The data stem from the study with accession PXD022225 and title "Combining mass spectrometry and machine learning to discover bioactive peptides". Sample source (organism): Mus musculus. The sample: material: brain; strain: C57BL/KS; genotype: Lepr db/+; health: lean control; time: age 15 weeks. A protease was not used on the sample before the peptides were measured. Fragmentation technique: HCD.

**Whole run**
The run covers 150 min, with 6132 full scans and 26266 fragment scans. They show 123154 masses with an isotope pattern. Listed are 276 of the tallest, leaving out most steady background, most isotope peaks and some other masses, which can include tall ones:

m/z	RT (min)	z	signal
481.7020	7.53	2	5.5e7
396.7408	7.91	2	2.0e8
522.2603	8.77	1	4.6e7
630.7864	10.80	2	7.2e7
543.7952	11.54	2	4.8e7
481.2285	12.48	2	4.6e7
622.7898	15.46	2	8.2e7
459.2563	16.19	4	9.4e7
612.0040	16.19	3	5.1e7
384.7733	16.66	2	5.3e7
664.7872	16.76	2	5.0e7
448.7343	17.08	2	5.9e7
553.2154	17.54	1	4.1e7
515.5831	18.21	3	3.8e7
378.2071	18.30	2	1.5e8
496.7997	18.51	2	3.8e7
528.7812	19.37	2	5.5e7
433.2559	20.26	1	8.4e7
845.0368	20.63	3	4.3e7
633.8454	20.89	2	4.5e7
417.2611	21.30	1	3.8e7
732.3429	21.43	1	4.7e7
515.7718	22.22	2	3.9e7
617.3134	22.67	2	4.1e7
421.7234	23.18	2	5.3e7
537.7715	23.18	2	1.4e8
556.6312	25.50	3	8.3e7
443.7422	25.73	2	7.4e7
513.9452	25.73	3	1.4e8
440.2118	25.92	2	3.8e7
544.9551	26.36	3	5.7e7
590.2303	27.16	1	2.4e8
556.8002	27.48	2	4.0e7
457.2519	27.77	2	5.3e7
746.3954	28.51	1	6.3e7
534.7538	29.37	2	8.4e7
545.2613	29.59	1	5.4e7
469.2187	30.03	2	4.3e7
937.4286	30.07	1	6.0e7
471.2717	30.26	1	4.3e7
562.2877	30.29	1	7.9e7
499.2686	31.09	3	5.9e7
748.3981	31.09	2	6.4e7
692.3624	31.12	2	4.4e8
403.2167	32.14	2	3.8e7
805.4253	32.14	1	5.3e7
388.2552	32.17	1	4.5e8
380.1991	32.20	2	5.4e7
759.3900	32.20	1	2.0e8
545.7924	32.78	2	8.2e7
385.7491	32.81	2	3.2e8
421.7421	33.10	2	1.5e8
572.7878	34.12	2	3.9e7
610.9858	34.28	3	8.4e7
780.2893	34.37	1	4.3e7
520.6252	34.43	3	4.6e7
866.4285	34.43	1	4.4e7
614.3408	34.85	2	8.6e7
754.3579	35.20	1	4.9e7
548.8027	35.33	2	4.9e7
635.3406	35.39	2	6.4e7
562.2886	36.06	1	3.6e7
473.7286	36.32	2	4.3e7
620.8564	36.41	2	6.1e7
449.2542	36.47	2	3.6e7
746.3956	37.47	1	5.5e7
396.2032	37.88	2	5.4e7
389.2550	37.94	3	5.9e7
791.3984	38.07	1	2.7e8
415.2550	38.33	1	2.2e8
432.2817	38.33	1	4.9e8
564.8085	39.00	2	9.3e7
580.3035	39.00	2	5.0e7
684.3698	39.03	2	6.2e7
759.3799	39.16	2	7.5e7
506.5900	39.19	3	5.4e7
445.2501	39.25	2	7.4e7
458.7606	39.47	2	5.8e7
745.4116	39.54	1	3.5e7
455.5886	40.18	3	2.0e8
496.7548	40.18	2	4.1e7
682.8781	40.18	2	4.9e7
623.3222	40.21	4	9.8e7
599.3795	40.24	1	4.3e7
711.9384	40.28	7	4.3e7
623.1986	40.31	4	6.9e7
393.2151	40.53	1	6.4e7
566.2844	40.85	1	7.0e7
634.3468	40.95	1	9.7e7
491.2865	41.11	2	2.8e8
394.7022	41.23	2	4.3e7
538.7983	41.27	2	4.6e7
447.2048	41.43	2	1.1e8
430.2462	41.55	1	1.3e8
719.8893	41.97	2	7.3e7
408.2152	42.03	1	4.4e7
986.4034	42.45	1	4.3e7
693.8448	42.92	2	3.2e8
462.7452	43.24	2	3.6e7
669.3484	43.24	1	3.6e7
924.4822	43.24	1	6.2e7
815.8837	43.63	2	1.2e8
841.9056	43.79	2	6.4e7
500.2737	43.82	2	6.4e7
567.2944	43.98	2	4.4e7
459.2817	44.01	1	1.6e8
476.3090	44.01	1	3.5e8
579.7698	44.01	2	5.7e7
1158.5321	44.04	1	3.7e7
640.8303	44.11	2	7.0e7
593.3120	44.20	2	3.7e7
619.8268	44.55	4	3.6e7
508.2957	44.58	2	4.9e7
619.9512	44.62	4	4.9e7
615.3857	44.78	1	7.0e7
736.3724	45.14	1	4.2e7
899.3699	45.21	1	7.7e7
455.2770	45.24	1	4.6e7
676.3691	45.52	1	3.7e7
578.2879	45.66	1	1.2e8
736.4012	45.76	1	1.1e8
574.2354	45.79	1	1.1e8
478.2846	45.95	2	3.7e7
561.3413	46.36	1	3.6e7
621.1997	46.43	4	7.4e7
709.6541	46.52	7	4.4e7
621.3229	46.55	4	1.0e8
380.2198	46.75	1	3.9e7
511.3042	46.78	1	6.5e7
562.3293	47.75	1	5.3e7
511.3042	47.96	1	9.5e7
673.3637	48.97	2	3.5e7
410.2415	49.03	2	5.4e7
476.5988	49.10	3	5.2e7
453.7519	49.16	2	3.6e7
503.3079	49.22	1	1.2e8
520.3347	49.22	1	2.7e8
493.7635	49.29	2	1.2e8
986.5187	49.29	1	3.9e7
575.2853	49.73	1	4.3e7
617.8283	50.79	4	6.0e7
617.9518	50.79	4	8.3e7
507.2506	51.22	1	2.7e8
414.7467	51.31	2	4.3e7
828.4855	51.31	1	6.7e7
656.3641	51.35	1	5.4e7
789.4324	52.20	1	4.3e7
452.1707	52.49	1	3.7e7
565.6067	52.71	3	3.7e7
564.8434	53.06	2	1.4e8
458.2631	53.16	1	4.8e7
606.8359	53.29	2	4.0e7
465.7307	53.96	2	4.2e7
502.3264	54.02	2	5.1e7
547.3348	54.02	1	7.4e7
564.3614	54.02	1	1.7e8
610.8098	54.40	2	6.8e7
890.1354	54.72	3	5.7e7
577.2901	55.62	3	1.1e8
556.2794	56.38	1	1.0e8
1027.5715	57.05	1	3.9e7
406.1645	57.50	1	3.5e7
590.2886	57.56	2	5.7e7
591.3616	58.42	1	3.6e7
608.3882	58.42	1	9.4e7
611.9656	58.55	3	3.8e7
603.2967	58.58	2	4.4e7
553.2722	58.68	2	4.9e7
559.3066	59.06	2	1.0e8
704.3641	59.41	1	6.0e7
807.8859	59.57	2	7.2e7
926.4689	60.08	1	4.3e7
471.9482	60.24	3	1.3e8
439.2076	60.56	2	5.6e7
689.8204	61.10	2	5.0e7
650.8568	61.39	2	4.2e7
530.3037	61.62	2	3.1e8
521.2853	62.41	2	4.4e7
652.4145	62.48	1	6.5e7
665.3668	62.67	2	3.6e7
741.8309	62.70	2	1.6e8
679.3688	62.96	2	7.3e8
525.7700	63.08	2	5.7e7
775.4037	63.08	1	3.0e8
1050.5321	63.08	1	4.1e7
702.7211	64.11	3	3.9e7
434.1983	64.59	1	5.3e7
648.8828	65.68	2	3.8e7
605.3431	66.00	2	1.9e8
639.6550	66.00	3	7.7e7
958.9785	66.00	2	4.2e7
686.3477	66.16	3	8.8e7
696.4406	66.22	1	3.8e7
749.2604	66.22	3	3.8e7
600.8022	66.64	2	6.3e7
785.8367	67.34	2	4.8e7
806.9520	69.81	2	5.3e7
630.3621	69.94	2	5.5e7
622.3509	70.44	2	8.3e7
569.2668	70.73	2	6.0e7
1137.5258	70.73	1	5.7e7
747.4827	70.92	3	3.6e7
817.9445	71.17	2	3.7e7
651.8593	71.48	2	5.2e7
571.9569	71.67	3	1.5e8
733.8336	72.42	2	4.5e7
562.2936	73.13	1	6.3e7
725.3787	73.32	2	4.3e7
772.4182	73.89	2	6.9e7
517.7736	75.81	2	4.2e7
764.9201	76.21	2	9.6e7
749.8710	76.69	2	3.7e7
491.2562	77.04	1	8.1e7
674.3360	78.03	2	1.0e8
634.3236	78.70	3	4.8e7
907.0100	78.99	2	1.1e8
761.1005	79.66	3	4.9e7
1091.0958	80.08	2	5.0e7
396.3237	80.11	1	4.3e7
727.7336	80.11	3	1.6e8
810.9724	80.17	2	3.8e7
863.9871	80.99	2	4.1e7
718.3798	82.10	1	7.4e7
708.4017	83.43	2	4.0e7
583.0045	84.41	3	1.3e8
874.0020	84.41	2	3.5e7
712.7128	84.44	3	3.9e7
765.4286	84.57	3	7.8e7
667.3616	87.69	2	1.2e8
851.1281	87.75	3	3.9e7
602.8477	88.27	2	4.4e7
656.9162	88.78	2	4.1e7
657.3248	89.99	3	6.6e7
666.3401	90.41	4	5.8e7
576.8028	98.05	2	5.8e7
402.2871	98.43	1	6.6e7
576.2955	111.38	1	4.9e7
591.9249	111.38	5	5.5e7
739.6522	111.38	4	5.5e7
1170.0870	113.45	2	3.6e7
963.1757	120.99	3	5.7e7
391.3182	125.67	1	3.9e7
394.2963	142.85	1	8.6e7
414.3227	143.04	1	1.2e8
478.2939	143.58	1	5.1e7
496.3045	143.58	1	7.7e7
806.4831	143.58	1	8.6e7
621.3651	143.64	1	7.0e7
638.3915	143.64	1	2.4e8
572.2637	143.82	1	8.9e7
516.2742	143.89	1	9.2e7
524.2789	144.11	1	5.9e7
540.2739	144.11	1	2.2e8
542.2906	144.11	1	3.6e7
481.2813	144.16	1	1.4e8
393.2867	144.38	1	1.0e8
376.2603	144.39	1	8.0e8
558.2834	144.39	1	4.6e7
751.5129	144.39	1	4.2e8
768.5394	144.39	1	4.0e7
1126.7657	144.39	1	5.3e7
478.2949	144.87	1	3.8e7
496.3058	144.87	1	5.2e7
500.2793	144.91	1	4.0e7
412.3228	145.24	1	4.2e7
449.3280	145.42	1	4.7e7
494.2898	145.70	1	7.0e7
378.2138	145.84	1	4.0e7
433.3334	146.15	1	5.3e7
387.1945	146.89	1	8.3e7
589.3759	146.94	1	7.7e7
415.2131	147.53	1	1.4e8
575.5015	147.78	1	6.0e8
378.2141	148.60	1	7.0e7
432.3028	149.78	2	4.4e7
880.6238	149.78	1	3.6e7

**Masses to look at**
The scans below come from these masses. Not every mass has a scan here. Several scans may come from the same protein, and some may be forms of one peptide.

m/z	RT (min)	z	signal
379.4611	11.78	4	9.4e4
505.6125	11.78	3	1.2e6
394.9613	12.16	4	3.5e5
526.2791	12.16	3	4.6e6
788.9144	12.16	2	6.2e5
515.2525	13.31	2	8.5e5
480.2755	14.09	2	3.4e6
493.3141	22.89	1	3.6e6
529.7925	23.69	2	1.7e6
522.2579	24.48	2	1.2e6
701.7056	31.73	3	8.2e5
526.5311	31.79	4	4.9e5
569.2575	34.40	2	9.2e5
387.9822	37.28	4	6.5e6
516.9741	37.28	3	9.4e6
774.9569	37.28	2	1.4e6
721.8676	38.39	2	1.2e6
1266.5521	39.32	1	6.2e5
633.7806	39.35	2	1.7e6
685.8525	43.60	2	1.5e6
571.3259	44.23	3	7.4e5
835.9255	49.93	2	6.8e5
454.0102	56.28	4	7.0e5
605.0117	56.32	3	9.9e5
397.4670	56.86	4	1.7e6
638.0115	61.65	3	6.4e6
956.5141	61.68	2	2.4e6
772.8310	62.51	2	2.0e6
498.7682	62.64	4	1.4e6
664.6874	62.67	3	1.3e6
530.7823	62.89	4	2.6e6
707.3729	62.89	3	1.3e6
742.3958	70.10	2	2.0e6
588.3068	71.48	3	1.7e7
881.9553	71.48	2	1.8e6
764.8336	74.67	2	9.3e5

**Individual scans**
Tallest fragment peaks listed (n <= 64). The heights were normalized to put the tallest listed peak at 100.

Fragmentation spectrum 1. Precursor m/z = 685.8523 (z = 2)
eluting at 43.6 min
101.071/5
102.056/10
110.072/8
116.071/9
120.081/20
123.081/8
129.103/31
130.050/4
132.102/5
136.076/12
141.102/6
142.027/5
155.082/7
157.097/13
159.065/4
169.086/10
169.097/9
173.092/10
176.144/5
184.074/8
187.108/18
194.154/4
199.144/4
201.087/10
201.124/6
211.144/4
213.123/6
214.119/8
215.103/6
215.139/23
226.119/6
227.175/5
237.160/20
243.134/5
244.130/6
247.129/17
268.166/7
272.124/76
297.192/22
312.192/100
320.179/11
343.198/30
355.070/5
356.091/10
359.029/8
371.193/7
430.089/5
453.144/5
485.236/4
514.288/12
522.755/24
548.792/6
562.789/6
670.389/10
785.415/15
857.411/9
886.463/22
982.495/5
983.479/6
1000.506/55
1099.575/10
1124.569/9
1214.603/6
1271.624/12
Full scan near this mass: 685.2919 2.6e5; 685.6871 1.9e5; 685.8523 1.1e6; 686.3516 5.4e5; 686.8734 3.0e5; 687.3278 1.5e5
Peaks accounted for: 247.129: y2 +LD | 514.288: y5 +PGL | 670.389: y6 +R | 785.415: y7 +D | 886.463: y8 +T | 1000.506: y9 +N | 1099.575: y10 +V | 1214.603: y11 +D | 1271.624: y12 +G | 157.097: b2 +VG | 272.124: b3 +D | 371.193: b4 +V | 485.236: b5 +N | 857.411: b8 +TDR | 1124.569: b11 +PGL | 562.789: b11++ | 982.495: y9-H2O | 983.479: y9-NH3 | 129.103: a2 | 244.130: a3 | 343.198: a4 | 268.166: internal PGL
Sequence: VGDVNTDRPGLLD [firm, 99%]

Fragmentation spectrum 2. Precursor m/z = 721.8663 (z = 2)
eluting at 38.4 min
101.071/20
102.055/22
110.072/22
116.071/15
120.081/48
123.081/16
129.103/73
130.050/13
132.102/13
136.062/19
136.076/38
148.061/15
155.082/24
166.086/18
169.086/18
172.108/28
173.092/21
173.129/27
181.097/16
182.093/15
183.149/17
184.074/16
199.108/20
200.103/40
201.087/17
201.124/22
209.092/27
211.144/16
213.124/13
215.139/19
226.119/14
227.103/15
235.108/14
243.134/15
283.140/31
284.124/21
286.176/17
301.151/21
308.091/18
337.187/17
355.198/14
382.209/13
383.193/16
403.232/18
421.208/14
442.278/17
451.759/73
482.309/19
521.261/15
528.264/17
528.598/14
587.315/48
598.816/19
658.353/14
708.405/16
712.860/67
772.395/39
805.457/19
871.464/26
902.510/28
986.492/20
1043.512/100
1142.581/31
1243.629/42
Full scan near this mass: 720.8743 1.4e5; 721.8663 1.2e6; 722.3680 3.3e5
Peaks accounted for: 132.102: y1 +L | 286.176: y3 +PG | 442.278: y4 +R | 658.353: y6 +TD | 772.395: y7 +N | 871.464: y8 +V | 986.492: y9 +D | 1043.512: y10 +G | 1142.581: y11 +V | 1243.629: y12 +T | 200.103: b2 +QA | 301.151: b3 +T | 182.093: b2-H2O | 283.140: b3-H2O | 284.124: b3-NH3 | 382.209: b4-H2O | 383.193: b4-NH3 | 101.071: a1 | 172.108: a2 | 712.860: prec-H2O++
Sequence: QATVGDVNTDRPGL [firm, 99%]

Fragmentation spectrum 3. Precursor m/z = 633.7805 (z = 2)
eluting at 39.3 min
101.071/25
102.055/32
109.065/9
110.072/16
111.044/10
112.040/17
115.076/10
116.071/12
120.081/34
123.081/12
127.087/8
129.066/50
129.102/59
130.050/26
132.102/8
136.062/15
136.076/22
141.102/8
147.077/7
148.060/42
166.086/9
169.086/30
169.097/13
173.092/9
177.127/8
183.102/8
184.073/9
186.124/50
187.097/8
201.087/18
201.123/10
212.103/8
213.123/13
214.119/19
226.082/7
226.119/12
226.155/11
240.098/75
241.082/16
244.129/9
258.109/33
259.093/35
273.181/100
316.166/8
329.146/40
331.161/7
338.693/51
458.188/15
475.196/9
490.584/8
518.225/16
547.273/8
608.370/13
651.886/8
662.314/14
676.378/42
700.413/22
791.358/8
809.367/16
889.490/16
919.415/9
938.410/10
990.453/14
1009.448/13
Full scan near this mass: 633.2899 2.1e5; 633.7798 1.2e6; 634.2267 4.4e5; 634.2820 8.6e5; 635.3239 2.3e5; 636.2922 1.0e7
Peaks accounted for: 148.060: y1 +E | 547.273: y5 | 809.367: y7 +FD | 938.410: y8 +E | 1009.448: y9 +A | 130.050: b1 +(+42.01)-S | 258.109: b2 +Q | 329.146: b3 +A | 458.188: b4 +E | 919.415: b8 | 990.453: b9 +A | 259.093: y2-H2O | 791.358: y7-H2O | 240.098: b2-H2O | 241.082: b2-NH3 | 102.055: a1 | 101.071: immonium Q | 120.081: immonium F
Sequence: (+42.01)-SQAEFDKAAEE [firm, 99%]

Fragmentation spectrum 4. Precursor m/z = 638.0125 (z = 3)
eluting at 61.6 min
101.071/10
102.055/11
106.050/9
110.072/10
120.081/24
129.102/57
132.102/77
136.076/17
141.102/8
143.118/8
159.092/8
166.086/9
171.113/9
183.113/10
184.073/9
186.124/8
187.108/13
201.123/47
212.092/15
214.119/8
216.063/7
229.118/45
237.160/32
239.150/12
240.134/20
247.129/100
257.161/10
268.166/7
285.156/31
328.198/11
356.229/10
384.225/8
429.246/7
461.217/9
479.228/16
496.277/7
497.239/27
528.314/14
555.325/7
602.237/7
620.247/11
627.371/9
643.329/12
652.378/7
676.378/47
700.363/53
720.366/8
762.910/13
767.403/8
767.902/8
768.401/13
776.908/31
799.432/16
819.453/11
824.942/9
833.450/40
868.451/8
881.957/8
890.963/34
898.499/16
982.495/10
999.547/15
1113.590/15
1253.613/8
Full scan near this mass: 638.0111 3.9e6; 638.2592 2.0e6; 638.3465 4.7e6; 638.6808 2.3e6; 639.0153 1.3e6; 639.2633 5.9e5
Peaks accounted for: 132.102: y1 +L | 247.129: y2 +D | 627.371: y6 | 898.499: y8 +DR | 999.547: y9 +T | 1113.590: y10 +N | 257.161: b2 +KQ | 328.198: b3 +A | 429.246: b4 +T | 528.314: b5 +V | 700.363: b7 +GD | 799.432: b8 +V | 643.329: b12++ | 720.366: b14++ +PG | 776.908: b15++ +L | 833.450: b16++ +L | 890.963: b17++ +D | 229.118: y2-H2O | 239.150: b2-H2O | 240.134: b2-NH3 | 120.081: b2-H2O++ | 767.902: b15-H2O++ | 768.401: b15-NH3++ | 824.942: b16-NH3++ | 881.957: b17-H2O++ | 143.118: internal GL-CO | 171.113: internal GL | 183.113: internal TV-H2O | 186.124: internal VN-CO | 201.123: internal TV | 214.119: internal VN | 268.166: internal PGL | 496.277: internal PGLLD | 101.071: immonium Q
Sequence: KQATVGDVNTDRPGLLDL [firm, 99%]

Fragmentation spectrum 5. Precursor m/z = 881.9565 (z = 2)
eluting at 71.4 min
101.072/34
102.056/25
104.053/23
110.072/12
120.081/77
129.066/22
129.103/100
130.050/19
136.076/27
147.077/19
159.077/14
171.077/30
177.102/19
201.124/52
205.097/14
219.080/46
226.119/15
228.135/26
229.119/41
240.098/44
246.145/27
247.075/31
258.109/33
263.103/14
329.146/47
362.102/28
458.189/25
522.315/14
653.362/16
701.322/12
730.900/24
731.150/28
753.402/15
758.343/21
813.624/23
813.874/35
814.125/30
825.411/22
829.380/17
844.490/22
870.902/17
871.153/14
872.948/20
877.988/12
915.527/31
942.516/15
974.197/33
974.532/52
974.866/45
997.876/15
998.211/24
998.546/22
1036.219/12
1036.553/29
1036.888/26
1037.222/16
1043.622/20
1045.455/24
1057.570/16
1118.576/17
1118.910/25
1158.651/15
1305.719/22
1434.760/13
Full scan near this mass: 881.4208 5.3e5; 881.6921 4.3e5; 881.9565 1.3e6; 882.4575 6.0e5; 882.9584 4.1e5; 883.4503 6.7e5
Relative to scan 3, this peptide measures about 496.35 Da heavier. The peaks in common include scan 3's b1, b2, b3 and b4. Moved by the same mass: that scan's y5 to 1043.622 (y9 here), y7 to 1305.719 (y11 here), y8 to 1434.760 (y12 here).
Peaks accounted for: 844.490: y7 | 915.527: y8 +A | 1043.622: y9 +K | 522.315: y9++ | 1158.651: y10 +D | 1305.719: y11 +F | 653.362: y11++ | 1434.760: y12 +E | 753.402: y13++ +A | 130.050: b1 +(+42.01)-S | 258.109: b2 +Q | 329.146: b3 +A | 458.189: b4 +E | 240.098: b2-H2O | 102.056: a1 | 872.948: prec-H2O++ | 101.072: immonium Q | 120.081: immonium F
Sequence: (+42.01)-SQAEFDKAAEEVKRL [firm, 99%]

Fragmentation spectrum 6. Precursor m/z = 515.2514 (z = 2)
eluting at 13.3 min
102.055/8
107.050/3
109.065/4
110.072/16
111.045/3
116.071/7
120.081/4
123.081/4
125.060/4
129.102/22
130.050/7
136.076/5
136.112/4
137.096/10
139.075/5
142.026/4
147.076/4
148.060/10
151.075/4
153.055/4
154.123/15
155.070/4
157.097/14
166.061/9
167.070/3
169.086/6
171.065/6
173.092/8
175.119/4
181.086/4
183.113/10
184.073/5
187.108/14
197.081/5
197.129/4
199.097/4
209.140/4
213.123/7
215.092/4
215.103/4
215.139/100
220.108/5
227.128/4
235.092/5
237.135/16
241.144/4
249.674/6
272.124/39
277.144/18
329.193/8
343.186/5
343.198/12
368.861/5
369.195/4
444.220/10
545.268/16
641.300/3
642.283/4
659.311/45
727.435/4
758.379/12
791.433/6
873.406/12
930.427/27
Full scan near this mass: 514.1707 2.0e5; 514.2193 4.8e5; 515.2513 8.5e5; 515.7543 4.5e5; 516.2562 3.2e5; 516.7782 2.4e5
Compared with scan 1, the neutral mass is about 341.20 Da lighter. Shared peaks include that scan's b2 and b3. Shifted by that mass: that scan's y5 to 173.092 (y2 here), y6 to 329.193 (y3 here), y7 to 444.220 (y4 here), y8 to 545.268 (y5 here), y9 to 659.311 (y6 here).
Peaks accounted for: 173.092: y2 +PG | 329.193: y3 +R | 444.220: y4 +D | 545.268: y5 +T | 659.311: y6 +N | 758.379: y7 +V | 873.406: y8 +D | 930.427: y9 +G | 157.097: b2 +VG | 272.124: b3 +D | 641.300: y6-H2O | 642.283: y6-NH3 | 129.102: a2
Sequence: VGDVNTDRPG [firm, 99%]

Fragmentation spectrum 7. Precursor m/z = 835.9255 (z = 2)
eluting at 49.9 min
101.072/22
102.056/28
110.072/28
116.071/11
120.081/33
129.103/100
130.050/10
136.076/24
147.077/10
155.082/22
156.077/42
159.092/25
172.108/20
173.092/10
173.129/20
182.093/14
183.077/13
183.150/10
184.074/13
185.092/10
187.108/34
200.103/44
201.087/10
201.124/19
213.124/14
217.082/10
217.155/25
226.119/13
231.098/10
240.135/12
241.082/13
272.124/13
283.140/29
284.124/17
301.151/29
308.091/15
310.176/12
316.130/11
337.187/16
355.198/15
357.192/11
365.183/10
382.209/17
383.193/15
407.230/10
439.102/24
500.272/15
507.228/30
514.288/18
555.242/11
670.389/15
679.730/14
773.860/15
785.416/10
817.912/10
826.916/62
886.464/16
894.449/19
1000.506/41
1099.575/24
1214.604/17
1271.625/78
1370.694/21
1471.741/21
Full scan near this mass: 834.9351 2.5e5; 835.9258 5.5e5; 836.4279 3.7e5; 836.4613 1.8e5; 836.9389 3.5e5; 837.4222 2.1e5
Relative to scan 2, this peptide measures about 228.12 Da heavier. Shared peaks include scan 2's b2 and b3. Moved by the same mass: scan 2's y3 to 514.288 (y5 here), y4 to 670.389 (y6 here), y6 to 886.464 (y8 here), y7 to 1000.506 (y9 here), y8 to 1099.575 (y10 here).
Peaks accounted for: 514.288: y5 | 670.389: y6 +R | 785.416: y7 +D | 886.464: y8 +T | 1000.506: y9 +N | 1099.575: y10 +V | 1214.604: y11 +D | 1271.625: y12 +G | 1370.694: y13 +V | 1471.741: y14 +T | 200.103: b2 +QA | 301.151: b3 +T | 182.093: b2-H2O | 183.077: b2-NH3 | 283.140: b3-H2O | 284.124: b3-NH3 | 382.209: b4-H2O | 383.193: b4-NH3 | 555.242: b6-NH3 | 101.072: a1 | 172.108: a2 | 826.916: prec-H2O++ | 155.082: internal PG | 173.092: internal AT | 173.129: internal TV-CO | 201.124: internal TV | 217.082: internal TD | 272.124: internal VGD
Sequence: QATVGDVNTDRPGLLD [firm, 99%]

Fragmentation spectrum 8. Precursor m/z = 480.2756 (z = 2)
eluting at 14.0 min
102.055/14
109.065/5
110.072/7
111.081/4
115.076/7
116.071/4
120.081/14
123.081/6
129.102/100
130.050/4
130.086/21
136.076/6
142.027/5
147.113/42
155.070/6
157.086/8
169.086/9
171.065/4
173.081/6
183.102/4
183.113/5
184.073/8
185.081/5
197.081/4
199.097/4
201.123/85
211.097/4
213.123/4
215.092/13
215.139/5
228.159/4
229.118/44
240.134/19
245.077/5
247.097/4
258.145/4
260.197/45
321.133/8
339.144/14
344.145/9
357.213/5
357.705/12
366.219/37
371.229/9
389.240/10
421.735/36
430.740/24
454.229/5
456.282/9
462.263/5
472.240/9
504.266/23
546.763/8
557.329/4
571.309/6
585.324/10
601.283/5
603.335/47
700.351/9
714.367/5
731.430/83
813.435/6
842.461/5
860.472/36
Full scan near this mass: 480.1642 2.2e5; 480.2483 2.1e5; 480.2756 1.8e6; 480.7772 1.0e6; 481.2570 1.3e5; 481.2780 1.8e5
Peaks accounted for: 147.113: y1 +K | 260.197: y2 +L | 389.240: y3 +E | 504.266: y4 +D | 603.335: y5 +V | 731.430: y6 +K | 366.219: y6++ | 860.472: y7 +E | 430.740: y7++ | 229.118: b2 +VE | 357.213: b3 +K | 456.282: b4 +V | 571.309: b5 +D | 700.351: b6 +E | 813.435: b7 +L | 129.102: y1-H2O | 130.086: y1-NH3 | 371.229: y3-H2O | 585.324: y5-H2O | 357.705: y6-NH3++ | 842.461: y7-H2O | 421.735: y7-H2O++ | 201.123: a2 | 240.134: internal EK-H2O | 245.077: internal DE | 258.145: internal EK | 344.145: internal VDE | 472.240: internal EKVD | 102.055: immonium E
Sequence: VEKVDELK [firm, 99%]

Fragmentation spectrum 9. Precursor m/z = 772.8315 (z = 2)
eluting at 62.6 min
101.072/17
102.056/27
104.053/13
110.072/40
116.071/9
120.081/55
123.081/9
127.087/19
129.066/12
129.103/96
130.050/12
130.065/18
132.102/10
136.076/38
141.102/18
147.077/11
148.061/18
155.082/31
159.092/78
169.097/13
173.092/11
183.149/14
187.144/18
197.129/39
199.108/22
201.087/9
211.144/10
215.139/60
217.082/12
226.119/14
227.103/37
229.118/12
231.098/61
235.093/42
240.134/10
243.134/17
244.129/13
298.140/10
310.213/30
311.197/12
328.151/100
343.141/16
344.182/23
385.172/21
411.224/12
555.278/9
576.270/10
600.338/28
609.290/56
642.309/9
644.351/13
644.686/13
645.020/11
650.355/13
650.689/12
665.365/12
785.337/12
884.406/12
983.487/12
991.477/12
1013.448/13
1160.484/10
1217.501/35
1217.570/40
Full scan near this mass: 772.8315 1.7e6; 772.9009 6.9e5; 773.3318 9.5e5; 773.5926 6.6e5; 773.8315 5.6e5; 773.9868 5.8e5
Peaks accounted for: 231.098: y2 +PD | 328.151: y3 +P | 385.172: y4 +G | 785.337: b6 | 884.406: b7 +V | 1013.448: b8 +E | 1160.484: b9 +M(+15.99) | 1217.501: b10 +G | 343.141: b3-H2O | 147.077: a2 | 102.056: immonium E | 104.053: immonium M | 110.072: immonium H | 159.092: immonium W
Sequence: SSWWTHVEM(+15.99)GPPD [firm, 99%]

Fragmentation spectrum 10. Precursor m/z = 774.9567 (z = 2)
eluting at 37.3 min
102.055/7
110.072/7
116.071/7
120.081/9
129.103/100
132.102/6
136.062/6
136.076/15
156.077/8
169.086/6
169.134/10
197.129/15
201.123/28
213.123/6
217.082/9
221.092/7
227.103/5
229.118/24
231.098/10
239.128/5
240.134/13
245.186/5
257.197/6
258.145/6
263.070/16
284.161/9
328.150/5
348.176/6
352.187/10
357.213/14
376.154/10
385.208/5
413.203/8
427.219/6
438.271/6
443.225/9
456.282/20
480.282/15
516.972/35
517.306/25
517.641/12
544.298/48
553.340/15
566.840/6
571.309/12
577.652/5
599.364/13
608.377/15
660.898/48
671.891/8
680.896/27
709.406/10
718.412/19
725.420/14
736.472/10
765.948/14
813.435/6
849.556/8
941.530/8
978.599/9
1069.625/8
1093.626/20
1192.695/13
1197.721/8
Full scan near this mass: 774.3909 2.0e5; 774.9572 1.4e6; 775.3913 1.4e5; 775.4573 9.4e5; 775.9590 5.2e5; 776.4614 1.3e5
Against scan 8, the neutral mass is about 589.36 Da heavier. Shared peaks include scan 8's b2, b3, b4, b5 and b7. Shifted by that mass: that scan's y1 to 736.472 (y6 here), y2 to 849.556 (y7 here), y3 to 978.599 (y8 here), y4 to 1093.626 (y9 here), y5 to 1192.695 (y10 here).
Peaks accounted for: 132.102: y1 +I | 352.187: y3 +YG | 480.282: y4 +K | 608.377: y5 +K | 736.472: y6 +K | 849.556: y7 +L | 978.599: y8 +E | 1093.626: y9 +D | 1192.695: y10 +V | 660.898: y11++ +K | 725.420: y12++ +E | 229.118: b2 +VE | 357.213: b3 +K | 456.282: b4 +V | 571.309: b5 +D | 813.435: b7 +EL | 941.530: b8 +K | 1069.625: b9 +K | 1197.721: b10 +K | 599.364: b10++ | 680.896: b11++ +Y | 709.406: b12++ +G | 438.271: b4-H2O | 671.891: b11-H2O++ | 201.123: a2 | 765.948: prec-H2O++ | 221.092: internal YG | 240.134: internal EK-H2O | 257.197: internal KK | 258.145: internal EK | 102.055: immonium E | 136.076: immonium Y
Sequence: VEKVDELKKKYGI [firm, 99%]

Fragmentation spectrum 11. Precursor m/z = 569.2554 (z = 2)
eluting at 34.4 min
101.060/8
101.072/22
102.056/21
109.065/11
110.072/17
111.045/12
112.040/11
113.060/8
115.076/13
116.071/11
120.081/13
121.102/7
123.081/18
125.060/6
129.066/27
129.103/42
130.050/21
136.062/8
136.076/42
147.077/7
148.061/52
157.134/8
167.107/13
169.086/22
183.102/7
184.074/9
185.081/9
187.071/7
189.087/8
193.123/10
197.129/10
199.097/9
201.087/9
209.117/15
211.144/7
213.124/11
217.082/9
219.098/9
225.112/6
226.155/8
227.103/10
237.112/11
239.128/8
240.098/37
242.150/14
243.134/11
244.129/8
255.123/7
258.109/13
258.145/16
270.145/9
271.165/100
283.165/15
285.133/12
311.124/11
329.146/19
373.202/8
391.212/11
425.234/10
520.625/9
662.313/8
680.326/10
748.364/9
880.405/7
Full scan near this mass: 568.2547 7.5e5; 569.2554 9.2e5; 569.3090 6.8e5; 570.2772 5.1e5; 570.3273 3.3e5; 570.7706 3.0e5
Against scan 3, the neutral mass is about 129.05 Da lighter. Recurring here: that scan's b1, b2, b3 and y1. Moved by the same mass: that scan's y7 to 680.326 (y6 here), y9 to 880.405 (y8 here).
Peaks accounted for: 148.061: y1 +E | 219.098: y2 +A | 680.326: y6 | 880.405: y8 +AE | 130.050: b1 +(+42.01)-S | 258.109: b2 +Q | 329.146: b3 +A | 201.087: y2-H2O | 662.313: y6-H2O | 240.098: b2-H2O | 102.056: a1 | 101.072: immonium Q | 120.081: immonium F
Sequence: (+42.01)-SQAEFDKAAE [good, 90%]

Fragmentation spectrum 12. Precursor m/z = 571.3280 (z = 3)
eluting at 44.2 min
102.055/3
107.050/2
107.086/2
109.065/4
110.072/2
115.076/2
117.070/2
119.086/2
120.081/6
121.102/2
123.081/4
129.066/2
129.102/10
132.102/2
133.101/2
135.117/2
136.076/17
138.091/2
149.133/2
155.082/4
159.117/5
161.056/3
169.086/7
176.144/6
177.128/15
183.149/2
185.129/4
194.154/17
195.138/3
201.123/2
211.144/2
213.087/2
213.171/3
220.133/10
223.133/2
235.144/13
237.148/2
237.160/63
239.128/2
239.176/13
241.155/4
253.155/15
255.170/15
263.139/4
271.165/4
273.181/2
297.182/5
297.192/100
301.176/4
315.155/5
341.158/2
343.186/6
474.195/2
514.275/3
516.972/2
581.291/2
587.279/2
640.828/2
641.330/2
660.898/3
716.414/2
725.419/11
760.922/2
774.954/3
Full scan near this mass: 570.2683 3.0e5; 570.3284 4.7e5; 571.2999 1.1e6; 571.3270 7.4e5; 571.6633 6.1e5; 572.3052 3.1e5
Against scan 10, this peptide measures about 163.06 Da heavier. Recurring here: that scan's y1, y11++ and y12++.
Peaks accounted for: 132.102: y1 +I | 660.898: y11++ | 725.419: y12++ +E | 774.954: y13++ +V | 516.972: y13+++ | 263.139: b2 +YV | 716.414: y12-H2O++ | 235.144: a2 | 102.055: immonium E | 136.076: immonium Y
Sequence: YVEKVDELKKKYGI [good, 90%]

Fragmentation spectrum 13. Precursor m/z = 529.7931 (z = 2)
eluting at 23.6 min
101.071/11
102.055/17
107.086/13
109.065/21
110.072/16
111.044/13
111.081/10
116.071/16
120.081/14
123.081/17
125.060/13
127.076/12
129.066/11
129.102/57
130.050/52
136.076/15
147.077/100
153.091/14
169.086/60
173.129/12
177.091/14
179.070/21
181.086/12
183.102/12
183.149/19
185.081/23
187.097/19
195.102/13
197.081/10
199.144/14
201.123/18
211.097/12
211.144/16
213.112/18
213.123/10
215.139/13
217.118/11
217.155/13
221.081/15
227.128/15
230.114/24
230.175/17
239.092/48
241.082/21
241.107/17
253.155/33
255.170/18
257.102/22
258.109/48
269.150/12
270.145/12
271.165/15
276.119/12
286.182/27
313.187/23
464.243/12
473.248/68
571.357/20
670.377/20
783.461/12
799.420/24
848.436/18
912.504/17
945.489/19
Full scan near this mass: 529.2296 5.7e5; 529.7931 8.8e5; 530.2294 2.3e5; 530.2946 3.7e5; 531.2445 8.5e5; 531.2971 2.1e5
Peaks accounted for: 147.077: y1 +Q | 276.119: y2 +E | 848.436: y7 | 945.489: y8 +P | 473.248: y8++ | 211.144: b2 +LP | 670.377: b6 | 783.461: b7 +I | 912.504: b8 +E | 129.066: y1-H2O | 130.050: y1-NH3 | 258.109: y2-H2O | 464.243: y8-H2O++ | 183.149: a2 | 101.071: immonium Q | 102.055: immonium E
Sequence: LPTKETIEQ [good, 85%]

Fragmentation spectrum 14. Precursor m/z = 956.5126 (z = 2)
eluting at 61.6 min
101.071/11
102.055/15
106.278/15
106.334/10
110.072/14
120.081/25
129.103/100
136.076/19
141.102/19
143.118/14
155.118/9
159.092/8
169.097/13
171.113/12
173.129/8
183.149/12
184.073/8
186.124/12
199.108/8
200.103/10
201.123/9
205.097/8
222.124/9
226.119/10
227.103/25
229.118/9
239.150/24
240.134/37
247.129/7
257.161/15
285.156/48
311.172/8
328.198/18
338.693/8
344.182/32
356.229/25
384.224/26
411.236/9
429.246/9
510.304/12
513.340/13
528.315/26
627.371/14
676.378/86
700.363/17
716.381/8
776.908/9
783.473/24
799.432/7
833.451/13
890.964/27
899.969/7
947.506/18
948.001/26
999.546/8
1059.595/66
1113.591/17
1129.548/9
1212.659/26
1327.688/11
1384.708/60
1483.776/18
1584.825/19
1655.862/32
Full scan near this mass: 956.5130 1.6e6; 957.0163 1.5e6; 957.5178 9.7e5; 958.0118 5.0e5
The same neutral mass as scan 4, at another charge and at about the same time. The peaks in common include scan 4's b8, b15++, b16++, b17++, y2, y6, y9 and y10.
Peaks accounted for: 247.129: y2 +DL | 627.371: y6 | 783.473: y7 +R | 999.546: y9 +TD | 1113.591: y10 +N | 1212.659: y11 +V | 1327.688: y12 +D | 1384.708: y13 +G | 1483.776: y14 +V | 1584.825: y15 +T | 1655.862: y16 +A | 257.161: b2 +KQ | 328.198: b3 +A | 429.246: b4 +T | 528.315: b5 +V | 700.363: b7 +GD | 799.432: b8 +V | 1129.548: b11 +NTD | 776.908: b15++ | 833.451: b16++ +L | 890.964: b17++ +D | 229.118: y2-H2O | 239.150: b2-H2O | 240.134: b2-NH3 | 311.172: b3-NH3 | 411.236: b4-H2O | 510.304: b5-H2O | 947.506: prec-H2O++ | 948.001: prec-NH3++ | 143.118: internal GL-CO | 171.113: internal GL | 173.129: internal TV-CO | 200.103: internal QA | 201.123: internal TV | 101.071: immonium Q
Sequence: KQATVGDVNTDRPGLLDL [firm, 99%]

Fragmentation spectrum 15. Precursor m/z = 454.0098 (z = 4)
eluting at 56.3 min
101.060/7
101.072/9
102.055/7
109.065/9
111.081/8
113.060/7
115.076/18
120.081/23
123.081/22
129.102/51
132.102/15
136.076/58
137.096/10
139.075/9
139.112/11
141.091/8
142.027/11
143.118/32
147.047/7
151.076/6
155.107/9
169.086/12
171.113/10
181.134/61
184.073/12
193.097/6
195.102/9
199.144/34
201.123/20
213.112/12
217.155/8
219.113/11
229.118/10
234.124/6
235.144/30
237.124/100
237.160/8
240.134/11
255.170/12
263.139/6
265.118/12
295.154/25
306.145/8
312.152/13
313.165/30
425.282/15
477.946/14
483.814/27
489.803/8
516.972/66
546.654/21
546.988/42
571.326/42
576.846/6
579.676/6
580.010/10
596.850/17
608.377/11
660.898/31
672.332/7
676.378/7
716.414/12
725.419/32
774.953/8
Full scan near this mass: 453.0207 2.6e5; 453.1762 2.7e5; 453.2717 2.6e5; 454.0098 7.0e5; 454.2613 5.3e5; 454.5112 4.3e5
Against scan 12, this peptide measures about 101.05 Da heavier. Shared peaks include that scan's y1, y11++, y12++, y13++ and y13+++.
Peaks accounted for: 132.102: y1 +I | 608.377: y5 | 425.282: y7++ +LK | 489.803: y8++ +E | 596.850: y10++ +VD | 660.898: y11++ +K | 725.419: y12++ +E | 774.953: y13++ +V | 516.972: y13+++ | 571.326: y14+++ +Y | 265.118: b2 +TY | 171.113: y2-H2O | 716.414: y12-H2O++ | 237.124: a2 | 102.055: immonium E | 136.076: immonium Y
Sequence: TYVEKVDELKKKYGI [firm, 99%]

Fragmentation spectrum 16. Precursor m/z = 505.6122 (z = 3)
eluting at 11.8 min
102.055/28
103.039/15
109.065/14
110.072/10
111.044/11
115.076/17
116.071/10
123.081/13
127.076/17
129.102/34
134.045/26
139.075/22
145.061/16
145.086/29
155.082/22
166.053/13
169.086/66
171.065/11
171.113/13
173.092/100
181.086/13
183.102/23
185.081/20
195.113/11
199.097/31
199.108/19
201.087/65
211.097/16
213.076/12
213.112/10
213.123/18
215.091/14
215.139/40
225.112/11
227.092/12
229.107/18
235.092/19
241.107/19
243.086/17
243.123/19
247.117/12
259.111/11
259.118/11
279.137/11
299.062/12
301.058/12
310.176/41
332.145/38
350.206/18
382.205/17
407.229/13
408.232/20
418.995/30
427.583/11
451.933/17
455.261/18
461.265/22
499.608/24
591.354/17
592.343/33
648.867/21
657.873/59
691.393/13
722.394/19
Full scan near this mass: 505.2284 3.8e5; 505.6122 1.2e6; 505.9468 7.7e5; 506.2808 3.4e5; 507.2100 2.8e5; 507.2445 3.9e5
Peaks accounted for: 134.045: y1 +D | 235.092: y2 +T | 332.145: y3 +P | 657.873: y11++ | 722.394: y12++ +E | 201.087: b2 +AE | 592.343: b10++ | 691.393: b12++ +PT | 648.867: y11-H2O++ | 173.092: a2 | 499.608: prec-H2O+++ | 455.261: internal KTQP | 102.055: immonium E
Sequence: AEEVKRLKTQPTD [good, 90%]

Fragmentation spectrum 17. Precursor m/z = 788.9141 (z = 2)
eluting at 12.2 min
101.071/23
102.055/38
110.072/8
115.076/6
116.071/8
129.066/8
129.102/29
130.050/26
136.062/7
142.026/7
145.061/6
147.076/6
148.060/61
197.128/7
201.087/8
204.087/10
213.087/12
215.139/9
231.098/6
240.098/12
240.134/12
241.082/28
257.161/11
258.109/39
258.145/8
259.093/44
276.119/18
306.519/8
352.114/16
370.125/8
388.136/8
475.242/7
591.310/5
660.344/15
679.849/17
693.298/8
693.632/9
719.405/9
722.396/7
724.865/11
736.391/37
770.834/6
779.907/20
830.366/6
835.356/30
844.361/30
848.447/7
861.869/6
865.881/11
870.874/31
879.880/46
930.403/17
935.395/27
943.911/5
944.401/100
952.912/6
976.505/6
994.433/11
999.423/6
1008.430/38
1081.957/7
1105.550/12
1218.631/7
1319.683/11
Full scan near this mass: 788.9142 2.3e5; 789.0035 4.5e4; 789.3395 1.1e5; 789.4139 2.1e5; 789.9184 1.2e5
Peaks accounted for: 591.310: y5 | 719.405: y6 +K | 848.447: y7 +E | 976.505: y8 +Q | 1105.550: y9 +E | 1218.631: y10 +I | 1319.683: y11 +T | 660.344: y11++ | 724.865: y12++ +E | 258.145: b2 +KE | 679.849: b11++ | 736.391: b12++ +I | 240.134: b2-H2O | 779.907: prec-H2O++ | 101.071: immonium Q | 102.055: immonium E
Sequence: KETIEQEKRSEIS [firm, 99%]

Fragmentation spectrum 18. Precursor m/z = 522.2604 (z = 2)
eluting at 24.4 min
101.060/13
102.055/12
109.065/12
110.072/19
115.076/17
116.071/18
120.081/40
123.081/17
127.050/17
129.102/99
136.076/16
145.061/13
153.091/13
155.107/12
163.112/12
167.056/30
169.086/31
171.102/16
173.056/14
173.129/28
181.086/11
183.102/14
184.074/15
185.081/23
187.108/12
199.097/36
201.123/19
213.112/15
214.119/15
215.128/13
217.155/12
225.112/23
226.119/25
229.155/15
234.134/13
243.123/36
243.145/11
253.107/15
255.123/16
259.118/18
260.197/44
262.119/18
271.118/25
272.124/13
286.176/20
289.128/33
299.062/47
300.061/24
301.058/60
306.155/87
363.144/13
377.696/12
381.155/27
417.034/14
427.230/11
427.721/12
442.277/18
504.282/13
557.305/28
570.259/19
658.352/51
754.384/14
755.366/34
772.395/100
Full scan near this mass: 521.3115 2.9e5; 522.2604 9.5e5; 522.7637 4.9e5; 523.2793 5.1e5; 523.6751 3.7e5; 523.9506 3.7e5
Against scan 2, this peptide measures about 399.21 Da lighter. Shared peaks include that scan's y3, y4, y6 and y7.
Peaks accounted for: 286.176: y3 +PGL | 442.277: y4 +R | 557.305: y5 +D | 658.352: y6 +T | 772.395: y7 +N | 173.056: b2 +GD | 272.124: b3 +V | 754.384: y7-H2O | 755.366: y7-NH3 | 377.696: y7-H2O++ | 427.230: y8-H2O++ | 427.721: y8-NH3++ | 145.061: a2
Sequence: GDVNTDRPGL [firm, 99%]

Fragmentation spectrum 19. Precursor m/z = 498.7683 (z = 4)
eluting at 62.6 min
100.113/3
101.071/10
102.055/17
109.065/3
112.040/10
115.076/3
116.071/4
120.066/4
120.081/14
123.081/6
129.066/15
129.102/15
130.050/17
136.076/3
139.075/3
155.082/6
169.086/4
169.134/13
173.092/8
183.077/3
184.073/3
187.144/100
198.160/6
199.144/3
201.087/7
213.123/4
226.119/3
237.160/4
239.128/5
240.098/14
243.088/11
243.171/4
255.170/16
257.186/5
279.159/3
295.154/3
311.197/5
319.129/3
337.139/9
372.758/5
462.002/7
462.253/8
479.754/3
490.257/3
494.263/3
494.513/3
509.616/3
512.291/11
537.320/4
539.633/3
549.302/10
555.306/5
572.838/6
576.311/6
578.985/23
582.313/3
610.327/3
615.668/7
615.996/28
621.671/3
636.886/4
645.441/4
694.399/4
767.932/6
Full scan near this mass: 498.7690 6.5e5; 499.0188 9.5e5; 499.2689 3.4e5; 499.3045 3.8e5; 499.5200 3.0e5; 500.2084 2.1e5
Relative to scan 5, this peptide measures about 229.15 Da heavier. The peaks in common include that scan's b1. Moved by the same mass, divided by the ion's charge: scan 5's y9++ to 636.886 (y11++ here), y11++ to 767.932 (y13++ here).
Peaks accounted for: 120.066: y1 +T | 645.441: y5 | 372.758: y6++ +V | 537.320: y9++ +AEE | 572.838: y10++ +A | 636.886: y11++ +K | 694.399: y12++ +D | 767.932: y13++ +F | 512.291: y13+++ | 555.306: y14+++ +E | 578.985: y15+++ +A | 621.671: y16+++ +Q | 130.050: b1 +(+42.01)-S | 116.071: y2-NH3++ | 240.098: b2-H2O | 102.055: a1 | 494.263: prec-H2O++++ | 494.513: prec-NH3++++ | 101.071: immonium Q | 120.081: immonium F
Sequence: (+42.01)-SQAEFDKAAEEVKRLKT [firm, 99%]

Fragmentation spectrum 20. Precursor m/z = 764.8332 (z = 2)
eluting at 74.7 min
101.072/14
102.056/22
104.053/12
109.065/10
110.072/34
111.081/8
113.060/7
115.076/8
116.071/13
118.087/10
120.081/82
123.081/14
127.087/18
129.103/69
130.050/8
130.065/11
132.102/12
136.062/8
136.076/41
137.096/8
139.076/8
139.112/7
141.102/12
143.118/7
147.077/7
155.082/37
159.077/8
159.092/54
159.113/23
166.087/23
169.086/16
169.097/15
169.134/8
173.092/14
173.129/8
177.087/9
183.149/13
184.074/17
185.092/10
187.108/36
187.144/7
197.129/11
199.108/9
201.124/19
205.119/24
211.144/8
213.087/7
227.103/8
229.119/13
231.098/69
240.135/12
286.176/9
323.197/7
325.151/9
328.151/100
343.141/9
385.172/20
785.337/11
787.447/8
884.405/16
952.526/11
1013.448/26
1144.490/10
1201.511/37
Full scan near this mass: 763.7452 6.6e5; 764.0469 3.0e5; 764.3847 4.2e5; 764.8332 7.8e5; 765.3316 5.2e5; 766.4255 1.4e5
Relative to scan 9, the neutral mass is about 16.00 Da lighter. Recurring here: scan 9's b6, b7, b8, y2, y3 and y4. Shifted by that mass: that scan's b9 to 1144.490, b10 to 1201.511.
Peaks accounted for: 231.098: y2 +PD | 328.151: y3 +P | 385.172: y4 +G | 785.337: b6 | 884.405: b7 +V | 1013.448: b8 +E | 1144.490: b9 +M | 1201.511: b10 +G | 213.087: y2-H2O | 343.141: b3-H2O | 147.077: a2 | 102.056: immonium E | 104.053: immonium M | 110.072: immonium H | 159.092: immonium W
Sequence: SSWWTHVEMGPPD [firm, 99%]

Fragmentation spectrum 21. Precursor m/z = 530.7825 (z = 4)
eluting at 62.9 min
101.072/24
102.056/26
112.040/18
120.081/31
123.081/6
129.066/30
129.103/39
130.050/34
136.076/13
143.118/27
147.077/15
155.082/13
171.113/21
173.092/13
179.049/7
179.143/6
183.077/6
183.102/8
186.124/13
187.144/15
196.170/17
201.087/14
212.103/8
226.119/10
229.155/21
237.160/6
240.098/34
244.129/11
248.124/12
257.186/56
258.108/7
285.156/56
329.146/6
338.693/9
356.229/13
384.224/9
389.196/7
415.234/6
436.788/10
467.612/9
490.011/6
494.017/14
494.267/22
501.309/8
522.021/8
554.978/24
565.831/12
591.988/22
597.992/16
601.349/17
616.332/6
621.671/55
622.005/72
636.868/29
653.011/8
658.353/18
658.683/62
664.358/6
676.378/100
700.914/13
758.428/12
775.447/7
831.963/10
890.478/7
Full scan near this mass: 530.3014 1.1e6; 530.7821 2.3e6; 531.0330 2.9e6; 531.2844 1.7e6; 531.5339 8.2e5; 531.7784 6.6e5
Against scan 19, this peptide measures about 128.06 Da heavier. The peaks in common include scan 19's b1. Moved by the same mass, divided by the ion's charge: that scan's y1 to 248.124 (y2 here), y6++ to 436.788 (y7++ here), y9++ to 601.349 (y10++ here), y10++ to 636.868 (y11++ here), y11++ to 700.914 (y12++ here).
Peaks accounted for: 147.077: y1 +Q | 248.124: y2 +T | 436.788: y7++ | 501.309: y8++ +E | 565.831: y9++ +E | 601.349: y10++ +A | 636.868: y11++ +A | 700.914: y12++ +K | 467.612: y12+++ | 758.428: y13++ +D | 831.963: y14++ +F | 554.978: y14+++ | 597.992: y15+++ +E | 621.671: y16+++ +A | 664.358: y17+++ +Q | 130.050: b1 +(+42.01)-S | 258.108: b2 +Q | 329.146: b3 +A | 658.683: b17+++ | 129.066: y1-H2O | 240.098: b2-H2O | 102.056: a1 | 101.072: immonium Q | 120.081: immonium F | 622.005: y16+++ 13C
Sequence: (+42.01)-SQAEFDKAAEEVKRLKTQ [firm, 99%]

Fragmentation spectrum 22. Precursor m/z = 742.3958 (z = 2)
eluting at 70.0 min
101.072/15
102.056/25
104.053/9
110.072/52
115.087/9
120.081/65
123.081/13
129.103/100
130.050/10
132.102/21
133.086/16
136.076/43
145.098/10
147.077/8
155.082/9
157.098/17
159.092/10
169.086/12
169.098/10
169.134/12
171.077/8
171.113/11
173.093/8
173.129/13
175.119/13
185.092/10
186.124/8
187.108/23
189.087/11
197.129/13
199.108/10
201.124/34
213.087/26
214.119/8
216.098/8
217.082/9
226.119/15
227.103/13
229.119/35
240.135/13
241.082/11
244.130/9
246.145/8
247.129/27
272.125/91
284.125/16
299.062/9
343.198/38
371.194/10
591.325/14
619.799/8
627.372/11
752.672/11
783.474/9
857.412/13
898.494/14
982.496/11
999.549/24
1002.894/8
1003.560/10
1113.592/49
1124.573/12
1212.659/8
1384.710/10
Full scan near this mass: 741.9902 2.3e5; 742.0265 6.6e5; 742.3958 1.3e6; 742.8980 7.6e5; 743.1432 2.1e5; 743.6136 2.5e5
Relative to scan 1, this peptide measures about 113.09 Da heavier. Shared peaks include scan 1's b2, b3, b4, b8 and b11. Shifted by that mass: that scan's y5 to 627.372 (y6 here), y6 to 783.474 (y7 here), y7 to 898.494 (y8 here), y8 to 999.549 (y9 here), y9 to 1113.592 (y10 here).
Peaks accounted for: 132.102: y1 +L | 247.129: y2 +D | 627.372: y6 | 783.474: y7 +R | 898.494: y8 +D | 999.549: y9 +T | 1113.592: y10 +N | 1212.659: y11 +V | 1384.710: y13 +GD | 157.098: b2 +VG | 272.125: b3 +D | 371.194: b4 +V | 857.412: b8 | 1124.573: b11 +PGL | 229.119: y2-H2O | 129.103: a2 | 244.130: a3 | 343.198: a4
Sequence: VGDVNTDRPGLLDL [firm, 99%]

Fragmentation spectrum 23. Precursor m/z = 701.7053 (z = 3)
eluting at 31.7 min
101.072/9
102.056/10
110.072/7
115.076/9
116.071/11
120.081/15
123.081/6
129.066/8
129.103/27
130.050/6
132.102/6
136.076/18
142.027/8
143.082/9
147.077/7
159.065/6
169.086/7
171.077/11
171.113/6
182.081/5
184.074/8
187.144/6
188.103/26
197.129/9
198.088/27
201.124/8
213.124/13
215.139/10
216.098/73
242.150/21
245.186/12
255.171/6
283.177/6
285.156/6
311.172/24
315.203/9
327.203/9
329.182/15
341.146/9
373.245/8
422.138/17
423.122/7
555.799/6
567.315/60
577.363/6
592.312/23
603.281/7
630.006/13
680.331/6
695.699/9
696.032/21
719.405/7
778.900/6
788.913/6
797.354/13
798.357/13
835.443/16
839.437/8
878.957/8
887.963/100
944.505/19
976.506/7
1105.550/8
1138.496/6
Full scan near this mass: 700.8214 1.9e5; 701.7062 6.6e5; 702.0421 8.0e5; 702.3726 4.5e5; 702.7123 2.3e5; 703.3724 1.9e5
Compared with scan 17, this peptide measures about 526.28 Da heavier. Recurring here: scan 17's y6, y8 and y9.
Peaks accounted for: 719.405: y6 | 976.506: y8 +QE | 1105.550: y9 +E | 788.913: y13++ | 839.437: y14++ +T | 887.963: y15++ +P | 592.312: y15+++ | 944.505: y16++ +L | 630.006: y16+++ | 216.098: b2 +NT | 329.182: b3 +L | 201.124: y2-H2O | 878.957: y15-H2O++ | 198.088: b2-H2O | 311.172: b3-H2O | 188.103: a2 | 695.699: prec-H2O+++ | 696.032: prec-NH3+++ | 187.144: internal TL-CO | 197.129: internal TL-H2O | 215.139: internal TL | 327.203: internal PTK | 101.072: immonium Q | 102.056: immonium E
Sequence: NTLPTKETIEQEKRSEIS [good, 90%]

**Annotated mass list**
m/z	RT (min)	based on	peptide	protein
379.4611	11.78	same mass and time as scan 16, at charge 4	AEEVKRLKTQPTD	Dbi
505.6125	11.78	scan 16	AEEVKRLKTQPTD	Dbi
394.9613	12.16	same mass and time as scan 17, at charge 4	KETIEQEKRSEIS	Tmsb10
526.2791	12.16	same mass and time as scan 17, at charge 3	KETIEQEKRSEIS	Tmsb10
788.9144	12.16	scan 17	KETIEQEKRSEIS	Tmsb10
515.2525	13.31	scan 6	VGDVNTDRPG	Dbi
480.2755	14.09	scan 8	VEKVDELK	Dbi
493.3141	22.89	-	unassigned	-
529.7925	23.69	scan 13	LPTKETIEQ	Tmsb10
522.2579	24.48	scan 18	GDVNTDRPGL	Dbi
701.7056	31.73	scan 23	NTLPTKETIEQEKRSEIS	Tmsb10
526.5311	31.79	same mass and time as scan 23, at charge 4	NTLPTKETIEQEKRSEIS	Tmsb10
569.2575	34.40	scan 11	(+42.01)-SQAEFDKAAE	Dbi
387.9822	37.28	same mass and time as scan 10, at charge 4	VEKVDELKKKYGI	Dbi
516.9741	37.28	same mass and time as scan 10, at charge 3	VEKVDELKKKYGI	Dbi
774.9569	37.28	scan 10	VEKVDELKKKYGI	Dbi
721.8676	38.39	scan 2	QATVGDVNTDRPGL	Dbi
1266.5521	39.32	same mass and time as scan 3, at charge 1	(+42.01)-SQAEFDKAAEE	Dbi
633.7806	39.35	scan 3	(+42.01)-SQAEFDKAAEE	Dbi
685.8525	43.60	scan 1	VGDVNTDRPGLLD	Dbi
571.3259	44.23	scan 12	YVEKVDELKKKYGI	Dbi
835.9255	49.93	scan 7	QATVGDVNTDRPGLLD	Dbi
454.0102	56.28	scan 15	TYVEKVDELKKKYGI	Dbi
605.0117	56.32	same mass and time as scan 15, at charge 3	TYVEKVDELKKKYGI	Dbi
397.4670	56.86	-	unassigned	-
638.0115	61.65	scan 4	KQATVGDVNTDRPGLLDL	Dbi
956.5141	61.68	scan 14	KQATVGDVNTDRPGLLDL	Dbi
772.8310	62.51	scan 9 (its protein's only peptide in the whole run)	SSWWTHVEM(+15.99)GPPD	Got2 (rests on one peptide)
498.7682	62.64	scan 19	(+42.01)-SQAEFDKAAEEVKRLKT	Dbi
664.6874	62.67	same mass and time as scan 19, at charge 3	(+42.01)-SQAEFDKAAEEVKRLKT	Dbi
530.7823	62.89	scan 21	(+42.01)-SQAEFDKAAEEVKRLKTQ	Dbi
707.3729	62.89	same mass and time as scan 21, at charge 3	(+42.01)-SQAEFDKAAEEVKRLKTQ	Dbi
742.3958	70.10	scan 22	VGDVNTDRPGLLDL	Dbi
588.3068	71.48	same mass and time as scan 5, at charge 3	(+42.01)-SQAEFDKAAEEVKRL	Dbi
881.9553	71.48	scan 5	(+42.01)-SQAEFDKAAEEVKRL	Dbi
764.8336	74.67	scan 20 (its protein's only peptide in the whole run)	SSWWTHVEMGPPD	Got2 (rests on one peptide)

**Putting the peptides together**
- Scans 1, 2, 3, 4, 5, 6, 7, 8, 10, 11, 12, 14, 15, 16, 18, 19, 21 and 22: 17 peptides of Acyl-CoA-binding protein (Dbi, P31786). These scans cover residues 2-22, 33-50 and 73-87 of its 87 residues.
- Scans 13, 17 and 23: 3 peptides of Thymosin beta-10 (Tmsb10, Q6ZWY8). These scans cover residues 27-44 of its 44 residues.